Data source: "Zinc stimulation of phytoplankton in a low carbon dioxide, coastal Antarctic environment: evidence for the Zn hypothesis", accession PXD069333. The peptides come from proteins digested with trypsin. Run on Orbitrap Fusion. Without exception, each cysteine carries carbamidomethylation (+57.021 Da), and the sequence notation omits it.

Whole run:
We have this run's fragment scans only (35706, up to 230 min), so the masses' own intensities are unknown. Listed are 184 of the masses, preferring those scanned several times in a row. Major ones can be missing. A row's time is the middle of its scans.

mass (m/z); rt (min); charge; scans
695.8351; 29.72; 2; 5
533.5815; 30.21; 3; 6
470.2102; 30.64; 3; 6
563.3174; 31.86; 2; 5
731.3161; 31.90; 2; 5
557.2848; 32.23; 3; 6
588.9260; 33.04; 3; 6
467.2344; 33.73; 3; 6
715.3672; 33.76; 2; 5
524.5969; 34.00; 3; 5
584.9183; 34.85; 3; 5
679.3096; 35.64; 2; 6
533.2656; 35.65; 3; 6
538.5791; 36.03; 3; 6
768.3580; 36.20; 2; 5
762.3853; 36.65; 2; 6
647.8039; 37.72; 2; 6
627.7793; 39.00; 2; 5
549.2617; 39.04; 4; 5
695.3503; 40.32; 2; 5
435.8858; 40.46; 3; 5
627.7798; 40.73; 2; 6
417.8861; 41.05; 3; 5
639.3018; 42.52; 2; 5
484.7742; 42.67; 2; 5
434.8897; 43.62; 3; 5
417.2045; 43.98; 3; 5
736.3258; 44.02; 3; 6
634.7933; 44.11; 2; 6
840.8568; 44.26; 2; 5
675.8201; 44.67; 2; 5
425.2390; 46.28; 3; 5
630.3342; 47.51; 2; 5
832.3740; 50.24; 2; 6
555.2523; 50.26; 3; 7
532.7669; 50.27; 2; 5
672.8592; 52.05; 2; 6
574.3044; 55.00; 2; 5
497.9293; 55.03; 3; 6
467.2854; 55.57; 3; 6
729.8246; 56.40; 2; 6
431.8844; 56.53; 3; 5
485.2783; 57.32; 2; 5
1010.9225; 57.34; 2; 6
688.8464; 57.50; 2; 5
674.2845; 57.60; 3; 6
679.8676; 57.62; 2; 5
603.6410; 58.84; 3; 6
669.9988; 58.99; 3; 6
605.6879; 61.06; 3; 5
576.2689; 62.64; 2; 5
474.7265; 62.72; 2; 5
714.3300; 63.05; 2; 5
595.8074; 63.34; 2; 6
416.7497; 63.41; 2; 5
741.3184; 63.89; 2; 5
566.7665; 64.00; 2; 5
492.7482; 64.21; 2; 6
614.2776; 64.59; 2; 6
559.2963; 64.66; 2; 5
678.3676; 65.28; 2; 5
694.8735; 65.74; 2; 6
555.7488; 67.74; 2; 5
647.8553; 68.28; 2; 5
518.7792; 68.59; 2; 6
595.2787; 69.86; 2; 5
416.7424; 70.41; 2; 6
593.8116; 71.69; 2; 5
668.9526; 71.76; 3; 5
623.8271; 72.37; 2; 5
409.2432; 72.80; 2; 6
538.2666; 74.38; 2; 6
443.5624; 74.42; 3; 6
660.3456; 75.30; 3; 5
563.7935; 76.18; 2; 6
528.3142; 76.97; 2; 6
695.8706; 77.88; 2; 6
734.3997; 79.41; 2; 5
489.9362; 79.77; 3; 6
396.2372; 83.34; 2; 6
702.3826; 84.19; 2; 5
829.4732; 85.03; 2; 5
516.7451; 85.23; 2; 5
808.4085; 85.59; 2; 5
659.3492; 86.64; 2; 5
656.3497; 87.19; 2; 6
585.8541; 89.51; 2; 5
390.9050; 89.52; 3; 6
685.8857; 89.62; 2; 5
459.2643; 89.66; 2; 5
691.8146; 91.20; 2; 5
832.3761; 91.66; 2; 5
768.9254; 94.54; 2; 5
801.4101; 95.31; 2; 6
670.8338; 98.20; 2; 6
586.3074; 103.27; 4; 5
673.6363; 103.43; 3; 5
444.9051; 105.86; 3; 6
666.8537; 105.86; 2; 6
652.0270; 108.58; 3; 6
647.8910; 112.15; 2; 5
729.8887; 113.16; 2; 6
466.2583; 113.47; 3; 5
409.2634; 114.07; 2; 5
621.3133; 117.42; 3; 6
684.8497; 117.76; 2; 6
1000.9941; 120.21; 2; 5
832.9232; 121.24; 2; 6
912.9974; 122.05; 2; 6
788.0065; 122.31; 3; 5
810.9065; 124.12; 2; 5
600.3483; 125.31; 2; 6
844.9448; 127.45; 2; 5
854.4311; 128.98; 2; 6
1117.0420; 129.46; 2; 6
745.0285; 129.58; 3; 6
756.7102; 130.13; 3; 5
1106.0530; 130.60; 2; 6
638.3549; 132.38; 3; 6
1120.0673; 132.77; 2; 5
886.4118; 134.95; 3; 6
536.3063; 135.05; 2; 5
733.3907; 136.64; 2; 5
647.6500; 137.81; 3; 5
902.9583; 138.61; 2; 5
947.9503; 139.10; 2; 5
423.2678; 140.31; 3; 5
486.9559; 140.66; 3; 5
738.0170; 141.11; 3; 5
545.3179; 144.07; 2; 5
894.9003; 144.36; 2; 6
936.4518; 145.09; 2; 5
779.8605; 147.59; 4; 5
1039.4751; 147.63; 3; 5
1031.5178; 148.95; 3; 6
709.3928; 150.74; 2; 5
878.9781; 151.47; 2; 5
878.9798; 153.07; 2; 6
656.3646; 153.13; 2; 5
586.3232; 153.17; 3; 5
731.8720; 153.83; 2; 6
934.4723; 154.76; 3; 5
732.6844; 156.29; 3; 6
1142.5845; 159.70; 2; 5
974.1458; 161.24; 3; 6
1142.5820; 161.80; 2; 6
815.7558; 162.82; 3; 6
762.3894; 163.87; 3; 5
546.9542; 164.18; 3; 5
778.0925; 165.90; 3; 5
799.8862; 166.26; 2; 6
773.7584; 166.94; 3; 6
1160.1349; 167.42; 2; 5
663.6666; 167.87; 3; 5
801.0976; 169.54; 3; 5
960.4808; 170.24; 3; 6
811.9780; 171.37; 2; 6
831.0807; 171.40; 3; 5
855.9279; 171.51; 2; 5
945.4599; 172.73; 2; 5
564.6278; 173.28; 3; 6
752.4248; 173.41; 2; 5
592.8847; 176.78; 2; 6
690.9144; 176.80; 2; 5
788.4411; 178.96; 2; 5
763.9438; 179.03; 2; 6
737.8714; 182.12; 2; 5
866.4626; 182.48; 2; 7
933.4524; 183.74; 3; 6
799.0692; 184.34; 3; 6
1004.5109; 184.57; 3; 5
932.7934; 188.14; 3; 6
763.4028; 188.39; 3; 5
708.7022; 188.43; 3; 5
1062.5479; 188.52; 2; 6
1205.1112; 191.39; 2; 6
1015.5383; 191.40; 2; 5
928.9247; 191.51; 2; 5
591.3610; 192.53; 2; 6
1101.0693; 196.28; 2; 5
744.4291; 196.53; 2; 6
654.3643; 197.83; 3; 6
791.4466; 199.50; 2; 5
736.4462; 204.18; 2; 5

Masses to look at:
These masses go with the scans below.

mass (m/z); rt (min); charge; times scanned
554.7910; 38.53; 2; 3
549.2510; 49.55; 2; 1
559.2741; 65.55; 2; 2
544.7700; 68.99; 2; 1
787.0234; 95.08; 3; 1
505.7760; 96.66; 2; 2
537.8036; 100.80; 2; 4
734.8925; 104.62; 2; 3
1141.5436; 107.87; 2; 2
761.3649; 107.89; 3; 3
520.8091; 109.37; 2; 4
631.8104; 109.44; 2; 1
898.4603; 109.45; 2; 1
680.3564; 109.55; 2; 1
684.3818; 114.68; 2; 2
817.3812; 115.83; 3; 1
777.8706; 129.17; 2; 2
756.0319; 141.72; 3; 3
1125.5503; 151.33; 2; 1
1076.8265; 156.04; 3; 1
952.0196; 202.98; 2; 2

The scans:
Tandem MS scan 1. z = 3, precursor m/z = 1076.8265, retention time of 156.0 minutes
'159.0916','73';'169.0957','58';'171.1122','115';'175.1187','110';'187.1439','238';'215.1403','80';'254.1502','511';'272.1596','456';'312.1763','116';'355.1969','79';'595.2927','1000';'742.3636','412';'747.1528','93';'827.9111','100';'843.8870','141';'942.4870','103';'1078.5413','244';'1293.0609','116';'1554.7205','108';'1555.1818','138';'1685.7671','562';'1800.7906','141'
Candidate: GITITSAATTCYWDPAETGCGATVM(+15.99)PGEHR via the M+2 peak 50%
Matched peaks: 159.0916 = immonium W, 169.0957 = internal PA, 171.1122 = b2, 175.1187 = y1, 187.1439 = internal IT-CO, 215.1403 = internal IT, 254.1502 = b3-H2O, 272.1596 = b3, 312.1763 = y2, 595.2927 = y5

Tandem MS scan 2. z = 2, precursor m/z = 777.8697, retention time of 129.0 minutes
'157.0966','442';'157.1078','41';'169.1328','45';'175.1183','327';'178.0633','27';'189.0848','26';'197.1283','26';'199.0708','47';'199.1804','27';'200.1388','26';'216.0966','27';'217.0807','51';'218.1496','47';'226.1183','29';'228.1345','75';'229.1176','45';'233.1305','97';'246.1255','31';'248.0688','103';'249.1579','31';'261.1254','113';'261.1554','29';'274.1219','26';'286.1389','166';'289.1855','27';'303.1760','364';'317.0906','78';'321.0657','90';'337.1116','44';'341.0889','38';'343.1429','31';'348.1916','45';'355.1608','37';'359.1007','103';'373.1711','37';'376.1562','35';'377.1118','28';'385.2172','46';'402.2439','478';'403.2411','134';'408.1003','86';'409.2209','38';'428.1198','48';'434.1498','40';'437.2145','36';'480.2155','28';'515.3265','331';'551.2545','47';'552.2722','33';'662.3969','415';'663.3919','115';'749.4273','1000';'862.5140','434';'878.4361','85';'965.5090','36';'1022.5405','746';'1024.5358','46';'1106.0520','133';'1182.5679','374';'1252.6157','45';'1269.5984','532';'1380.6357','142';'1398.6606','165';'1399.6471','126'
Candidate: GVESCCLSFIVQR 99%
Matched peaks: 157.0966 = b2, 157.1078 = y1-H2O, 175.1183 = y1, 189.0848 = internal ES-CO, 199.0708 = internal ES-H2O, 200.1388 = internal VQ-CO, 217.0807 = internal ES, 228.1345 = internal VQ, 229.1176 = internal VE, 246.1255 = internal CL-CO, 248.0688 = internal SC, 274.1219 = internal CL, 286.1389 = b3, 303.1760 = y2, 321.0657 = internal CC, 348.1916 = internal LSF, 355.1608 = b4-H2O, 359.1007 = internal ESC-H2O, 373.1711 = b4, 377.1118 = internal ESC, 385.2172 = y3-NH3, 402.2439 = y3, 408.1003 = internal SCC, 434.1498 = internal CCL, 515.3265 = y4, 662.3969 = y5, 749.4273 = y6, 862.5140 = y7, 1022.5405 = y8, 1182.5679 = y9, 1269.5984 = y10, 1380.6357 = b12

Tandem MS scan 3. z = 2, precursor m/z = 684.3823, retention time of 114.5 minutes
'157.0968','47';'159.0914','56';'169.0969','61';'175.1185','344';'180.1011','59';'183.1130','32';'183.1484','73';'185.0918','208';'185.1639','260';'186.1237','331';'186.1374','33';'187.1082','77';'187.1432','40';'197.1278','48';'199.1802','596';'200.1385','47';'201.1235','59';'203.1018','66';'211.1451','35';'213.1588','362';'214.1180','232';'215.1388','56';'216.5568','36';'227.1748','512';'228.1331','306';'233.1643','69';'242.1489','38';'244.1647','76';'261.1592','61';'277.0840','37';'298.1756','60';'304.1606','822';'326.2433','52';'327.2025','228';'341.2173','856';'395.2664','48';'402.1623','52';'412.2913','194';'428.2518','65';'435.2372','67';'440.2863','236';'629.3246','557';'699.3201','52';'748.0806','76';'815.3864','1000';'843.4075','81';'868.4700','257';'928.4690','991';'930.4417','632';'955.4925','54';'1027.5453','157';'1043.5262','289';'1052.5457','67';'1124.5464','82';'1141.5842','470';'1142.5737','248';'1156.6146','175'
Candidate: no confident match

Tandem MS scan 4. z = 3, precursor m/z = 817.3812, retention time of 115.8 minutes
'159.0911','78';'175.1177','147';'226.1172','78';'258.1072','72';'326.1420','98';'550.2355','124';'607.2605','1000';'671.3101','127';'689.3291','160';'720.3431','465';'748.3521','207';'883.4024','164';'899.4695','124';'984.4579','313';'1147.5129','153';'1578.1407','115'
Candidate: TSHVYTPIDSTTYTYLGTGGCR 90%
Matched peaks: 175.1177 = y1, 326.1420 = b3, 550.2355 = y5, 607.2605 = y6, 671.3101 = b6-H2O, 689.3291 = b6, 720.3431 = y7, 883.4024 = y8, 899.4695 = b8, 984.4579 = y9, 1147.5129 = y10

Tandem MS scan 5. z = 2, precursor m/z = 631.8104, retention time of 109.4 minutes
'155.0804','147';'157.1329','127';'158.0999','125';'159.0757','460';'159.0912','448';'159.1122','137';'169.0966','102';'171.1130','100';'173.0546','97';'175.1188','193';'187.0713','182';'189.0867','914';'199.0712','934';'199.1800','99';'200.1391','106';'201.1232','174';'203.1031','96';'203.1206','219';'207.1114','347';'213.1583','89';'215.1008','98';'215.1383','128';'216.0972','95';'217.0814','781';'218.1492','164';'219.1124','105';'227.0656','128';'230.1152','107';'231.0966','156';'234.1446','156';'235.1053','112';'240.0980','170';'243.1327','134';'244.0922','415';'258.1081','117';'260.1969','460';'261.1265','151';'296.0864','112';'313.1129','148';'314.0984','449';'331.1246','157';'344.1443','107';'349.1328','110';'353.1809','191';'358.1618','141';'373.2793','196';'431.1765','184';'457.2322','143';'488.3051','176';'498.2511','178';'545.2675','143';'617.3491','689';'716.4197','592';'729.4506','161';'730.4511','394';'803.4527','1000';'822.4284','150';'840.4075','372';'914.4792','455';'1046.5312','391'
Candidate: DTDQSVEDLIK 99%
Matched peaks: 189.0867 = a2, 199.0712 = b2-H2O, 216.0972 = internal QS, 217.0814 = b2, 244.0922 = internal DQ, 260.1969 = y2, 313.1129 = internal DQS-H2O, 314.0984 = b3-H2O, 331.1246 = internal DQS, 344.1443 = internal VED, 358.1618 = internal EDL, 373.2793 = y3, 431.1765 = internal SVED, 488.3051 = y4, 617.3491 = y5, 716.4197 = y6, 803.4527 = y7, 914.4792 = y8-NH3, 1046.5312 = y9

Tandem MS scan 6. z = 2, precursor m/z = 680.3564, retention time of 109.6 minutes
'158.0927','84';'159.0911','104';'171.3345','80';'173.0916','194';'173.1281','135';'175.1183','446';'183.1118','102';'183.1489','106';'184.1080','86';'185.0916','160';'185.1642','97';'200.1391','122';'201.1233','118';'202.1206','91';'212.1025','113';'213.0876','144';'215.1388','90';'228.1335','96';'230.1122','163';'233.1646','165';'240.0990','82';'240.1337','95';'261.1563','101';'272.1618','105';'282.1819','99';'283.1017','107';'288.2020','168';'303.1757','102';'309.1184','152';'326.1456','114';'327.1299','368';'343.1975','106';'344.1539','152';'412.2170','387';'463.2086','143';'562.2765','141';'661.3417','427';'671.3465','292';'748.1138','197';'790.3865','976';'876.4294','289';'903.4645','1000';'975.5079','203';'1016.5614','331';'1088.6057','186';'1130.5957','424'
Candidate: QTNIIEVVCQR 50%; or QTNLIEVVCQR 50%
I/L variants: identical fragment masses.
Matched peaks (first sequence): 158.0927 = y1-NH3, 175.1183 = y1, 200.1391 = internal NI-CO, 202.1206 = a2, 212.1025 = b2-H2O, 213.0876 = b2-NH3, 228.1335 = internal NI, 230.1122 = b2, 303.1757 = y2, 326.1456 = b3-H2O, 327.1299 = b3-NH3, 344.1539 = b3, 463.2086 = y3, 562.2765 = y4, 661.3417 = y5, 671.3465 = parent-H2O++, 790.3865 = y6, 903.4645 = y7, 1016.5614 = y8, 1130.5957 = y9

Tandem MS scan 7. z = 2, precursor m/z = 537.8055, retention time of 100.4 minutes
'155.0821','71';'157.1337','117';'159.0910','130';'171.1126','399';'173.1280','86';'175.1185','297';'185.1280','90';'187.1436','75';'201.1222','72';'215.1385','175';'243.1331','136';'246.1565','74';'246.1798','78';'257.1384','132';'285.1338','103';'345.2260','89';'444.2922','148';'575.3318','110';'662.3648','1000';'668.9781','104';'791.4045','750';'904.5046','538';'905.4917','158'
Candidate: VALESMVVAR 90%
Matched peaks: 157.1337 = internal AL-CO, 171.1126 = b2, 175.1185 = y1, 185.1280 = internal AL, 215.1385 = internal LE-CO, 243.1331 = internal LE, 246.1565 = y2, 345.2260 = y3, 444.2922 = y4, 575.3318 = y5, 662.3648 = y6, 791.4045 = y7

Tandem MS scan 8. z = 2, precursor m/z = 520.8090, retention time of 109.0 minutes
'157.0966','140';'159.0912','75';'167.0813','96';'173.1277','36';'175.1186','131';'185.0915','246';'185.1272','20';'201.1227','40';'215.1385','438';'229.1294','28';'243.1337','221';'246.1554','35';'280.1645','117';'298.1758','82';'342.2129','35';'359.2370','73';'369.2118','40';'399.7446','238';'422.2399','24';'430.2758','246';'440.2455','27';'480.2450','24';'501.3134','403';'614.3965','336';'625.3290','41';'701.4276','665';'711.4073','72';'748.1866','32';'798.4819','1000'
Candidate: no peptide assigned

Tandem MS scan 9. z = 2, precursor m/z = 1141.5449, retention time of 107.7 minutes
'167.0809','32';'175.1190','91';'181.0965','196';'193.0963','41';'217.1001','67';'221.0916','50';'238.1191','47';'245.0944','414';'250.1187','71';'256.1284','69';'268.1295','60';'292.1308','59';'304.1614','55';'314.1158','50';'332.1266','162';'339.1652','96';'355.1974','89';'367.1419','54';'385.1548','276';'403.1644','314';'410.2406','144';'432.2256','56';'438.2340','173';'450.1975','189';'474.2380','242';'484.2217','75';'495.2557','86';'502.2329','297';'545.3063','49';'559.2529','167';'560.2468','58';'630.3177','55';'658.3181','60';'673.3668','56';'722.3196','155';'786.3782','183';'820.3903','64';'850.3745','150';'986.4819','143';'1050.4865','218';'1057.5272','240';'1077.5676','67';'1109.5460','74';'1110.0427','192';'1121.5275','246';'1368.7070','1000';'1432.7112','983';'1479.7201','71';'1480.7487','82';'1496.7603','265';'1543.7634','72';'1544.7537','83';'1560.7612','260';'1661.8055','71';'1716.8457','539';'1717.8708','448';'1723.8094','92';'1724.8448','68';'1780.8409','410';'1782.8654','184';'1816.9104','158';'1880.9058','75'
Candidate: M(+15.99)PSAVGYQPTLATEM(+15.99)GALQER 65%; or MP(+15.99)SAVGYQPTLATEM(+15.99)GALQER 5%
Localization is not certain.
Matched peaks (first sequence): 175.1190 = y1, 181.0965 = b2-CH4SO, 193.0963 = internal GY-CO, 217.1001 = a2, 221.0916 = internal GY, 238.1191 = internal PSA-H2O, 245.0944 = b2, 256.1284 = internal PSA, 268.1295 = b3-CH4SO, 292.1308 = internal YQ, 304.1614 = y2, 314.1158 = b3-H2O, 332.1266 = b3, 339.1652 = b4-CH4SO, 355.1974 = internal PSAV, 385.1548 = b4-H2O, 403.1644 = b4, 432.2256 = y3, 438.2340 = b5-CH4SO, 474.2380 = a5, 484.2217 = b5-H2O, 495.2557 = b6-CH4SO, 502.2329 = b5, 545.3063 = y4, 559.2529 = b6, 658.3181 = b7-CH4SO, 673.3668 = y6, 722.3196 = b7, 786.3782 = b8-CH4SO, 820.3903 = y7, 850.3745 = b8, 1050.4865 = y9, 1057.5272 = y10-CH4SO, 1109.5460 = parent-CH4SO++, 1110.0427 = parent-CH4SO++ M+1, 1121.5275 = y10, 1368.7070 = y13-CH4SO, 1432.7112 = y13, 1496.7603 = y14-CH4SO, 1543.7634 = y14-NH3, 1544.7537 = y14-NH3 M+1, 1560.7612 = y14, 1716.8457 = y16-CH4SO, 1723.8094 = y15, 1780.8409 = y16

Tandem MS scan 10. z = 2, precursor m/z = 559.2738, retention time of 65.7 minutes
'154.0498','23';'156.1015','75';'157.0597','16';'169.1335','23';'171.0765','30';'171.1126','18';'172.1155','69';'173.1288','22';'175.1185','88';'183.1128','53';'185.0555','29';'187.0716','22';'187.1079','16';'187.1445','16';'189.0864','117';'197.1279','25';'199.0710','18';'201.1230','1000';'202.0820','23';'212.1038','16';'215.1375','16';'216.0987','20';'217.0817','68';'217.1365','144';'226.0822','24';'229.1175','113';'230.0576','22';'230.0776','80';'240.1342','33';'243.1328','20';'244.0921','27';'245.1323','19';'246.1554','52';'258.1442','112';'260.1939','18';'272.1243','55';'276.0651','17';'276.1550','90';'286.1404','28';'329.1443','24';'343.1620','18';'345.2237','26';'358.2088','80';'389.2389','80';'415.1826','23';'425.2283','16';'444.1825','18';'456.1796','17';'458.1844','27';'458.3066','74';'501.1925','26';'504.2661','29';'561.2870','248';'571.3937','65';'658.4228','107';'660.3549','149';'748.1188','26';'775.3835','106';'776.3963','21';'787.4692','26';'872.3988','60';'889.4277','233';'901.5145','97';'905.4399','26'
Candidate: DINDVGDIEK 99%
Matched peaks: 201.1230 = a2, 202.0820 = internal ND-CO, 215.1375 = internal IE-CO, 229.1175 = b2, 230.0776 = internal ND, 243.1328 = internal IE, 258.1442 = y2-H2O, 272.1243 = internal DVG, 276.1550 = y2, 286.1404 = internal GDI, 329.1443 = internal NDV, 343.1620 = b3, 389.2389 = y3, 415.1826 = internal GDIE, 458.1844 = b4, 504.2661 = y4, 561.2870 = y5, 660.3549 = y6, 775.3835 = y7, 872.3988 = y8-NH3, 889.4277 = y8

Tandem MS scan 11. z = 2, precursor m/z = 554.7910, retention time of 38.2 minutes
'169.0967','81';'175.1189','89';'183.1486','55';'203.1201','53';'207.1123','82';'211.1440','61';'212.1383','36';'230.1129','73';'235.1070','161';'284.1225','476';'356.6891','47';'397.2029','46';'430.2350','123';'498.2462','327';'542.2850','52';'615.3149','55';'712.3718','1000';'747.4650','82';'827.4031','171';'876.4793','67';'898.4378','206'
Candidate: IPADPANPASR 99%
Matched peaks: 169.0967 = internal PA, 175.1189 = y1, 183.1486 = a2, 211.1440 = b2, 284.1225 = internal PAD, 356.6891 = y7++, 397.2029 = b4, 430.2350 = y4, 498.2462 = y10++, 615.3149 = y6, 712.3718 = y7, 827.4031 = y8, 898.4378 = y9

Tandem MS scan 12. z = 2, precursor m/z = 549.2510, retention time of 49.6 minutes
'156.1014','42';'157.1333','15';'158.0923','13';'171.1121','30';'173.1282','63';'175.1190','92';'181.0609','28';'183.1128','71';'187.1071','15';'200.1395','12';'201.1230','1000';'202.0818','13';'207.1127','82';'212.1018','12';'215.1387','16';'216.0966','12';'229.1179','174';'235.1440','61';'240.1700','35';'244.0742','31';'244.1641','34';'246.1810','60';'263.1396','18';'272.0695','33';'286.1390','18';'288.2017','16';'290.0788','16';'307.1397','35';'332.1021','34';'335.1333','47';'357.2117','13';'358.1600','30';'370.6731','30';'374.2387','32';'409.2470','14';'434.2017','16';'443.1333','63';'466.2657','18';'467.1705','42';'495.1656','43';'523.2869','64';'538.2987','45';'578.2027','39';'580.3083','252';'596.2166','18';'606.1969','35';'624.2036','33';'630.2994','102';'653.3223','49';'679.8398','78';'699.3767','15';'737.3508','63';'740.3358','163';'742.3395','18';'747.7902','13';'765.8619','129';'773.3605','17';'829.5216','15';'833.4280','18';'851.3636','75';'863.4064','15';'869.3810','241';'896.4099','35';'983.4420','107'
Candidate: DIECGGGYVK 99%
Matched peaks: 201.1230 = a2, 229.1179 = b2, 235.1440 = internal YV-CO, 246.1810 = y2, 263.1396 = internal YV, 272.0695 = internal EC-H2O, 290.0788 = internal EC, 332.1021 = internal CGGG, 335.1333 = internal GGGY, 358.1600 = b3, 370.6731 = y7++, 409.2470 = y3, 466.2657 = y4, 523.2869 = y5, 580.3083 = y6, 740.3358 = y7, 851.3636 = y8-H2O, 869.3810 = y8

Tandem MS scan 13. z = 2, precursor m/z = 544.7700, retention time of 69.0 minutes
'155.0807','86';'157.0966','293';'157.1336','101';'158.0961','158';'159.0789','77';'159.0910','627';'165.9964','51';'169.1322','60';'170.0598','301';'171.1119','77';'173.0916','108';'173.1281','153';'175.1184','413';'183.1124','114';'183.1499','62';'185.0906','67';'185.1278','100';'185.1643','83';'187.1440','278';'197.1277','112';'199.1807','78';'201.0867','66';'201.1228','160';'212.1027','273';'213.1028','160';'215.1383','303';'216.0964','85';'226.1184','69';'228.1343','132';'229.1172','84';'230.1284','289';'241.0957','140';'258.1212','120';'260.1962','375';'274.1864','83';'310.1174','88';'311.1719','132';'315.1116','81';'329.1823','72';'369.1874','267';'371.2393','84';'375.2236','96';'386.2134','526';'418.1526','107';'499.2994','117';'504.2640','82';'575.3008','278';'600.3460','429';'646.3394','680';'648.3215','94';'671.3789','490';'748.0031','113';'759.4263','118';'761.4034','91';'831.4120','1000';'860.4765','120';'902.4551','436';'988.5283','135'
Candidate: WACATIPNR 99%
Matched peaks: 155.0807 = internal AT-H2O, 159.0910 = immonium W, 173.0916 = internal AT, 175.1184 = y1, 187.1440 = internal TI-CO, 197.1277 = internal TI-H2O, 212.1027 = internal PN, 215.1383 = internal TI, 230.1284 = a2, 258.1212 = b2, 369.1874 = y3-NH3, 386.2134 = y3, 418.1526 = b3, 499.2994 = y4, 600.3460 = y5, 671.3789 = y6, 831.4120 = y7, 902.4551 = y8

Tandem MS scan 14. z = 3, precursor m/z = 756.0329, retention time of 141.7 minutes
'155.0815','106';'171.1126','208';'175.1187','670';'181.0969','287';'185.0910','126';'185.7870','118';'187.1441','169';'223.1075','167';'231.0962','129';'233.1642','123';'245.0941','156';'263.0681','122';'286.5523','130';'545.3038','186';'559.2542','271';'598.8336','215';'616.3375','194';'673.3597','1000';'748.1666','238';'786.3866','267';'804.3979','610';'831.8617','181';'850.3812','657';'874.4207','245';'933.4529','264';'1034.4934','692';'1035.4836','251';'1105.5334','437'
Candidate: M(+15.99)PSAVGYQPTLATEMGALQER 99%
Matched peaks: 171.1126 = internal AV, 175.1187 = y1, 181.0969 = b2-CH4SO, 185.0910 = internal PS, 231.0962 = internal TE, 245.0941 = b2, 545.3038 = y4, 559.2542 = b6, 616.3375 = y5, 673.3597 = y6, 786.3866 = y7-H2O, 804.3979 = y7, 850.3812 = b8, 874.4207 = y16-NH3++, 933.4529 = y8, 1034.4934 = y9, 1105.5334 = y10

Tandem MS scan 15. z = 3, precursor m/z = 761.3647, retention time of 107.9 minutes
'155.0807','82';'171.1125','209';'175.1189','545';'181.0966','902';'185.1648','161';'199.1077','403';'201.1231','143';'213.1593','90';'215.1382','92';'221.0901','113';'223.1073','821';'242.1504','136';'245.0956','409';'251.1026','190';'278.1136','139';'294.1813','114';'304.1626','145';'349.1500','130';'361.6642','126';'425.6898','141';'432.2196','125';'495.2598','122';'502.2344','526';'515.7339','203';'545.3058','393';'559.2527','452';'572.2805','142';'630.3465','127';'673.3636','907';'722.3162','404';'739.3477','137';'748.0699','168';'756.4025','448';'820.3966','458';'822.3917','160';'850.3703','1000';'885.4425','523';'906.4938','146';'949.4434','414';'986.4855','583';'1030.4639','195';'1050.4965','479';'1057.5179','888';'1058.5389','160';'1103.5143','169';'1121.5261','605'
Against scan 14, this peptide measures about 16.00 Da heavier. Recurring here: that scan's b2, b6, b8, y1, y4 and y6. Moved by the same mass: that scan's y7 to 820.3966, y8 to 949.4434, y9 to 1050.4965, y10 to 1121.5261.
Candidate: M(+15.99)PSAVGYQPTLATEM(+15.99)GALQER 70%; or MP(+15.99)SAVGYQPTLATEM(+15.99)GALQER 5%
Localization is not certain.
Matched peaks (first sequence): 171.1125 = internal AV, 175.1189 = y1, 181.0966 = b2-CH4SO, 199.1077 = internal PT, 215.1382 = internal TL, 221.0901 = internal GY, 242.1504 = internal LQ, 245.0956 = b2, 304.1626 = y2, 349.1500 = internal GYQ, 432.2196 = y3, 495.2598 = b6-CH4SO, 502.2344 = b5, 545.3058 = y4, 559.2527 = b6, 673.3636 = y6, 722.3162 = b7, 756.4025 = y7-CH4SO, 820.3966 = y7, 850.3703 = b8, 885.4425 = y8-CH4SO, 949.4434 = y8, 986.4855 = y9-CH4SO, 1030.4639 = b10-H2O, 1050.4965 = y9, 1103.5143 = y10-H2O, 1121.5261 = y10

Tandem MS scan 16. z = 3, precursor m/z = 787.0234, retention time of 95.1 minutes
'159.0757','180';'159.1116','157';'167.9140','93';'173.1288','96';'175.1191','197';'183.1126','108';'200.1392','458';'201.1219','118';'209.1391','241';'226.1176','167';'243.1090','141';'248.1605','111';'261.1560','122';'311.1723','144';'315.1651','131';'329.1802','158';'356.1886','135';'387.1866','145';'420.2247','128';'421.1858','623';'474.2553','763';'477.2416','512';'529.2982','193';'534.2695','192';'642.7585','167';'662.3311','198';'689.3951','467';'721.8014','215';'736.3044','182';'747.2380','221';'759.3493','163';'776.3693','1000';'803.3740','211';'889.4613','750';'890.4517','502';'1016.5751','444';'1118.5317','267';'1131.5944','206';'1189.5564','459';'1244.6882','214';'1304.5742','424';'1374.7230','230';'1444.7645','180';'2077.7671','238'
Candidate: no confident match
Seems to contain ions of: KAEIDEVVLVGGSTR (2+), giving 175.1191 = y1, 200.1392 = b2, 329.1802 = b3, 477.2416 = y5, 689.3951 = y7, 1016.5751 = y10, 1131.5944 = y11, 1244.6882 = y12, 1444.7645 = y14

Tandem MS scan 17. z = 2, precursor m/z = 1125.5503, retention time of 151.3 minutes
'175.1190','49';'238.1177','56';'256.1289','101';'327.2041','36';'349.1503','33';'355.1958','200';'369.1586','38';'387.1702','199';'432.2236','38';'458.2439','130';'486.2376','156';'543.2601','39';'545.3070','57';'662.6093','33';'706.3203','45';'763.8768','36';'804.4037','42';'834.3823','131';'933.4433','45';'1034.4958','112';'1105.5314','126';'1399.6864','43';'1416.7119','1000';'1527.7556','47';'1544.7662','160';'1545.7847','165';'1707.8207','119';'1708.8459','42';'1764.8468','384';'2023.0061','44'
Compared with scan 14, this peptide measures about 15.99 Da lighter. Shared peaks include that scan's y1, y4, y7, y8, y9 and y10. Shifted by that mass: that scan's b6 to 543.2601, b8 to 834.3823.
Candidate: MPSAVGYQPTLATEMGALQER 99%
Matched peaks: 175.1190 = y1, 238.1177 = internal PSA-H2O, 256.1289 = internal PSA, 349.1503 = internal GYQ, 355.1958 = internal PSAV, 369.1586 = b4-H2O, 387.1702 = b4, 432.2236 = y3, 458.2439 = a5, 486.2376 = b5, 543.2601 = b6, 545.3070 = y4, 706.3203 = b7, 763.8768 = y14-H2O++, 804.4037 = y7, 834.3823 = b8, 933.4433 = y8, 1034.4958 = y9, 1105.5314 = y10, 1399.6864 = y13-NH3, 1416.7119 = y13, 1527.7556 = y14-NH3, 1544.7662 = y14, 1707.8207 = y15, 1764.8468 = y16

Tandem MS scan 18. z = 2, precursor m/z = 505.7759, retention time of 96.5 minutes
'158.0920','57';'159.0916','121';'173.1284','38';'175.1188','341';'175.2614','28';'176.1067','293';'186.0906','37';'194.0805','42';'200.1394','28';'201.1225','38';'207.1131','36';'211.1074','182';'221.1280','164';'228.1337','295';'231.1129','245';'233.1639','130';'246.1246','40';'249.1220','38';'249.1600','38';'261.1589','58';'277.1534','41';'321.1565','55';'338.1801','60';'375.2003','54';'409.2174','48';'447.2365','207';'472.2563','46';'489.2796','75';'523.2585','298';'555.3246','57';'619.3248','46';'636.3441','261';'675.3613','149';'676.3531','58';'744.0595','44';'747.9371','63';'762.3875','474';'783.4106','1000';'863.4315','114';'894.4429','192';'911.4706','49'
Candidate: VQFLNAYR 99%
Matched peaks: 158.0920 = y1-NH3, 175.1188 = y1, 200.1394 = a2, 211.1074 = b2-NH3, 228.1337 = b2, 233.1639 = internal FL-CO, 261.1589 = internal FL, 321.1565 = y2-NH3, 338.1801 = y2, 375.2003 = b3, 409.2174 = y3, 523.2585 = y4, 636.3441 = y5, 783.4106 = y6, 894.4429 = y7-NH3, 911.4706 = y7

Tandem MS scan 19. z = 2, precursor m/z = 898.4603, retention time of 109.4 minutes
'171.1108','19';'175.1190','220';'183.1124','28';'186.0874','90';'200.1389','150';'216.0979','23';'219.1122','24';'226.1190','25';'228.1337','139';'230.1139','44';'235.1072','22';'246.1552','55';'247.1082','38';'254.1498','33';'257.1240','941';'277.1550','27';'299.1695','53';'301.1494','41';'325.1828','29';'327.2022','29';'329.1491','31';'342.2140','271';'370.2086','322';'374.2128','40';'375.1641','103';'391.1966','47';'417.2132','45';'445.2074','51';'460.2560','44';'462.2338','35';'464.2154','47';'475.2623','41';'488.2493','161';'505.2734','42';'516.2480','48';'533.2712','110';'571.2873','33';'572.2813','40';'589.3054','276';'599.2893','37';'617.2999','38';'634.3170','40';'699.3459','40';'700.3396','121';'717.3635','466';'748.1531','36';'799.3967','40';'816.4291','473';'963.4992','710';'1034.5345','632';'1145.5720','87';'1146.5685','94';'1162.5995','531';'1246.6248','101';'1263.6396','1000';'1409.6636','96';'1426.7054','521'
Candidate: AANLYTQAFVQNTQAR 99%
Matched peaks: 175.1190 = y1, 186.0874 = internal AN, 200.1389 = internal NL-CO, 216.0979 = internal NT, 219.1122 = internal AF, 228.1337 = internal NL, 230.1139 = internal TQ, 246.1552 = y2, 257.1240 = b3, 277.1550 = internal LY, 299.1695 = internal ANL, 301.1494 = internal TQA, 342.2140 = a4, 370.2086 = b4, 374.2128 = y3, 391.1966 = internal NLY, 462.2338 = internal ANLY, 464.2154 = internal YTQA, 475.2623 = y4, 505.2734 = a5, 516.2480 = b5-NH3, 533.2712 = b5, 571.2873 = y5-H2O, 572.2813 = y5-NH3, 589.3054 = y5, 634.3170 = b6, 699.3459 = y6-H2O, 700.3396 = y6-NH3, 717.3635 = y6, 799.3967 = y7-NH3, 816.4291 = y7, 963.4992 = y8, 1034.5345 = y9, 1145.5720 = y10-NH3, 1146.5685 = y10-NH3 M+1, 1162.5995 = y10, 1246.6248 = y11-NH3, 1263.6396 = y11, 1409.6636 = y12-NH3, 1426.7054 = y12

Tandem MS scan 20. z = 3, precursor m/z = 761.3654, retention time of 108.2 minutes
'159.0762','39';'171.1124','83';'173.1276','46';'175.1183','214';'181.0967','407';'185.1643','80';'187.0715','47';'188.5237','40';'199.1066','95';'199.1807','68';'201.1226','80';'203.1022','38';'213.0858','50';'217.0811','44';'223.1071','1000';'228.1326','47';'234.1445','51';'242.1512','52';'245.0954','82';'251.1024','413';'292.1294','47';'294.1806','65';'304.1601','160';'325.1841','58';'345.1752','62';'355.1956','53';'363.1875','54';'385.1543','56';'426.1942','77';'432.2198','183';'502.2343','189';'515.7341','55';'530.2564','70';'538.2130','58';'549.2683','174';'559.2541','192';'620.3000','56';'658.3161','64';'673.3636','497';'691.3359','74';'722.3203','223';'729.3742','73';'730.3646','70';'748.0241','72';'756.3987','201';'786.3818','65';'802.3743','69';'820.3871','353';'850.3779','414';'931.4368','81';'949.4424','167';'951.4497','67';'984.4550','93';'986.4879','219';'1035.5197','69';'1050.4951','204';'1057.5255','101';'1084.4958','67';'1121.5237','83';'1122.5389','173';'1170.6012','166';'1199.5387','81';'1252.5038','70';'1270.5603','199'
Relative to scan 14, the neutral mass is about 16.00 Da heavier. Shared peaks include that scan's b2, b6, b8, y1 and y6. Shifted by that mass: scan 14's y8 to 949.4424, y9 to 1050.4951, y10 to 1121.5237.
Candidate: M(+15.99)PSAVGYQPTLATEM(+15.99)GALQER 65%; or MP(+15.99)SAVGYQPTLATEM(+15.99)GALQER 5%
Localization is not certain.
Matched peaks (first sequence): 175.1183 = y1, 181.0967 = b2-CH4SO, 228.1326 = internal AVG, 242.1512 = internal GAL, 245.0954 = b2, 304.1601 = y2, 355.1956 = internal PSAV, 385.1543 = b4-H2O, 432.2198 = y3, 502.2343 = b5, 559.2541 = b6, 658.3161 = b7-CH4SO, 673.3636 = y6, 722.3203 = b7, 756.3987 = y7-CH4SO, 786.3818 = b8-CH4SO, 850.3779 = b8, 931.4368 = y8-H2O, 949.4424 = y8, 986.4879 = y9-CH4SO, 1050.4951 = y9, 1057.5255 = y10-CH4SO, 1121.5237 = y10

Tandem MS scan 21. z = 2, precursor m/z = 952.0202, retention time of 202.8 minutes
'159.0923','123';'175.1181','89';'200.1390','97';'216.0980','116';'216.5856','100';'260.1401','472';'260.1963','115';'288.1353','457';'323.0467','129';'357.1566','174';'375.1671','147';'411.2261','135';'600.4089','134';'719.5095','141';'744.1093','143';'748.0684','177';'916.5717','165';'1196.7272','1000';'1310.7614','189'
Candidate: TWSFANPAIESVQVLLK 90%
Matched peaks: 159.0923 = immonium W, 260.1401 = a2, 260.1963 = y2, 288.1353 = b2, 357.1566 = b3-H2O, 375.1671 = b3, 411.2261 = internal PAIE, 600.4089 = y5, 1196.7272 = y11, 1310.7614 = y12

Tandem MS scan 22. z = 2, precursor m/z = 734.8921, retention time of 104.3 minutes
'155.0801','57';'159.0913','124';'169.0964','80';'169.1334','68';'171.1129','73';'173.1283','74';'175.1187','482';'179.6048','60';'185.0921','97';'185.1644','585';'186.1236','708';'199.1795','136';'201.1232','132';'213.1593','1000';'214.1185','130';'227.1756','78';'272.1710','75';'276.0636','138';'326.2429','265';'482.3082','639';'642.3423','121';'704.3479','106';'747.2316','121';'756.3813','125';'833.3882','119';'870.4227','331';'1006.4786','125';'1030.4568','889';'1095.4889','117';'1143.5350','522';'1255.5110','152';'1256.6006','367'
Candidate: LVIICNNCPPLR 99%
Matched peaks: 175.1187 = y1, 185.1644 = a2, 199.1795 = internal II-CO, 213.1593 = b2, 227.1756 = internal II, 326.2429 = b3, 482.3082 = y4, 642.3423 = y5, 756.3813 = y6, 870.4227 = y7, 1030.4568 = y8, 1143.5350 = y9

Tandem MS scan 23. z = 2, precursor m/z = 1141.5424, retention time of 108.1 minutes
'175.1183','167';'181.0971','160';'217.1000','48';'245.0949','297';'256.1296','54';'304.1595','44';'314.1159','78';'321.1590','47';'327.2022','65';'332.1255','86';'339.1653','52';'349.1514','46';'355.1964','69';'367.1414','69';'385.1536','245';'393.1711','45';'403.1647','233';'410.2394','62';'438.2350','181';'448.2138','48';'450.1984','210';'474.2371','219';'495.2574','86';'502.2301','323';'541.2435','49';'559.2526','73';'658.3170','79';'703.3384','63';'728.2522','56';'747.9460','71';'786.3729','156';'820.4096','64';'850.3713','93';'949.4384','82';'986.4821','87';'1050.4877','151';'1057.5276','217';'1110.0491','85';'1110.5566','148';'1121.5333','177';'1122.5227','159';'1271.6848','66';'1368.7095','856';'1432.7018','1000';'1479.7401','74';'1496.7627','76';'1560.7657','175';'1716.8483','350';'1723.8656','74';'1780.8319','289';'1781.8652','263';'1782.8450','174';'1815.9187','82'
Candidate: M(+15.99)PSAVGYQPTLATEM(+15.99)GALQER 35%; or M(+15.99)PSAVGYQPTLATEMGSLQER 35%; or MP(+15.99)SAVGYQPTLATEM(+15.99)GALQER 5%
Matched peaks (first sequence): 175.1183 = y1, 181.0971 = b2-CH4SO, 217.1000 = a2, 245.0949 = b2, 256.1296 = internal PSA, 304.1595 = y2, 314.1159 = b3-H2O, 332.1255 = b3, 339.1653 = b4-CH4SO, 349.1514 = internal GYQ, 355.1964 = internal PSAV, 385.1536 = b4-H2O, 403.1647 = b4, 438.2350 = b5-CH4SO, 474.2371 = a5, 495.2574 = b6-CH4SO, 502.2301 = b5, 541.2435 = b6-H2O, 559.2526 = b6, 658.3170 = b7-CH4SO, 786.3729 = b8-CH4SO, 820.4096 = y7, 850.3713 = b8, 949.4384 = y8, 986.4821 = y9-CH4SO, 1050.4877 = y9, 1057.5276 = y10-CH4SO, 1121.5333 = y10, 1368.7095 = y13-CH4SO, 1432.7018 = y13, 1496.7627 = y14-CH4SO, 1560.7657 = y14, 1716.8483 = y16-CH4SO, 1780.8319 = y16, 1815.9187 = y17-CH4SO

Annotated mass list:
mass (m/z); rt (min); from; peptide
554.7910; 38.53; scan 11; IPADPANPASR
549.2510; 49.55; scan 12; DIECGGGYVK
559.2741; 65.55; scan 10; DINDVGDIEK
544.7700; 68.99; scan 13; WACATIPNR
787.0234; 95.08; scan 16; no label
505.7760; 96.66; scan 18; VQFLNAYR
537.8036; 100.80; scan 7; VALESMVVAR
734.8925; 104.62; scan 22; LVIICNNCPPLR
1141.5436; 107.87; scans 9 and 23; M(+15.99)PSAVGYQPTLATEM(+15.99)GALQER (uncertain)
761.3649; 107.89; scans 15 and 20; M(+15.99)PSAVGYQPTLATEM(+15.99)GALQER (uncertain)
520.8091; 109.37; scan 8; no label
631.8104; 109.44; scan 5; DTDQSVEDLIK
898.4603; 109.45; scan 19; AANLYTQAFVQNTQAR
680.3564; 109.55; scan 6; QTNIIEVVCQR (I or L uncertain)
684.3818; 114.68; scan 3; no label
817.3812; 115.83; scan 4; TSHVYTPIDSTTYTYLGTGGCR
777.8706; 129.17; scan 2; GVESCCLSFIVQR
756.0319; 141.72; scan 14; M(+15.99)PSAVGYQPTLATEMGALQER
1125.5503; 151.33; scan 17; MPSAVGYQPTLATEMGALQER
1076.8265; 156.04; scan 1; GITITSAATTCYWDPAETGCGATVM(+15.99)PGEHR via the M+2 peak (uncertain)
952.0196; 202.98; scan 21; TWSFANPAIESVQVLLK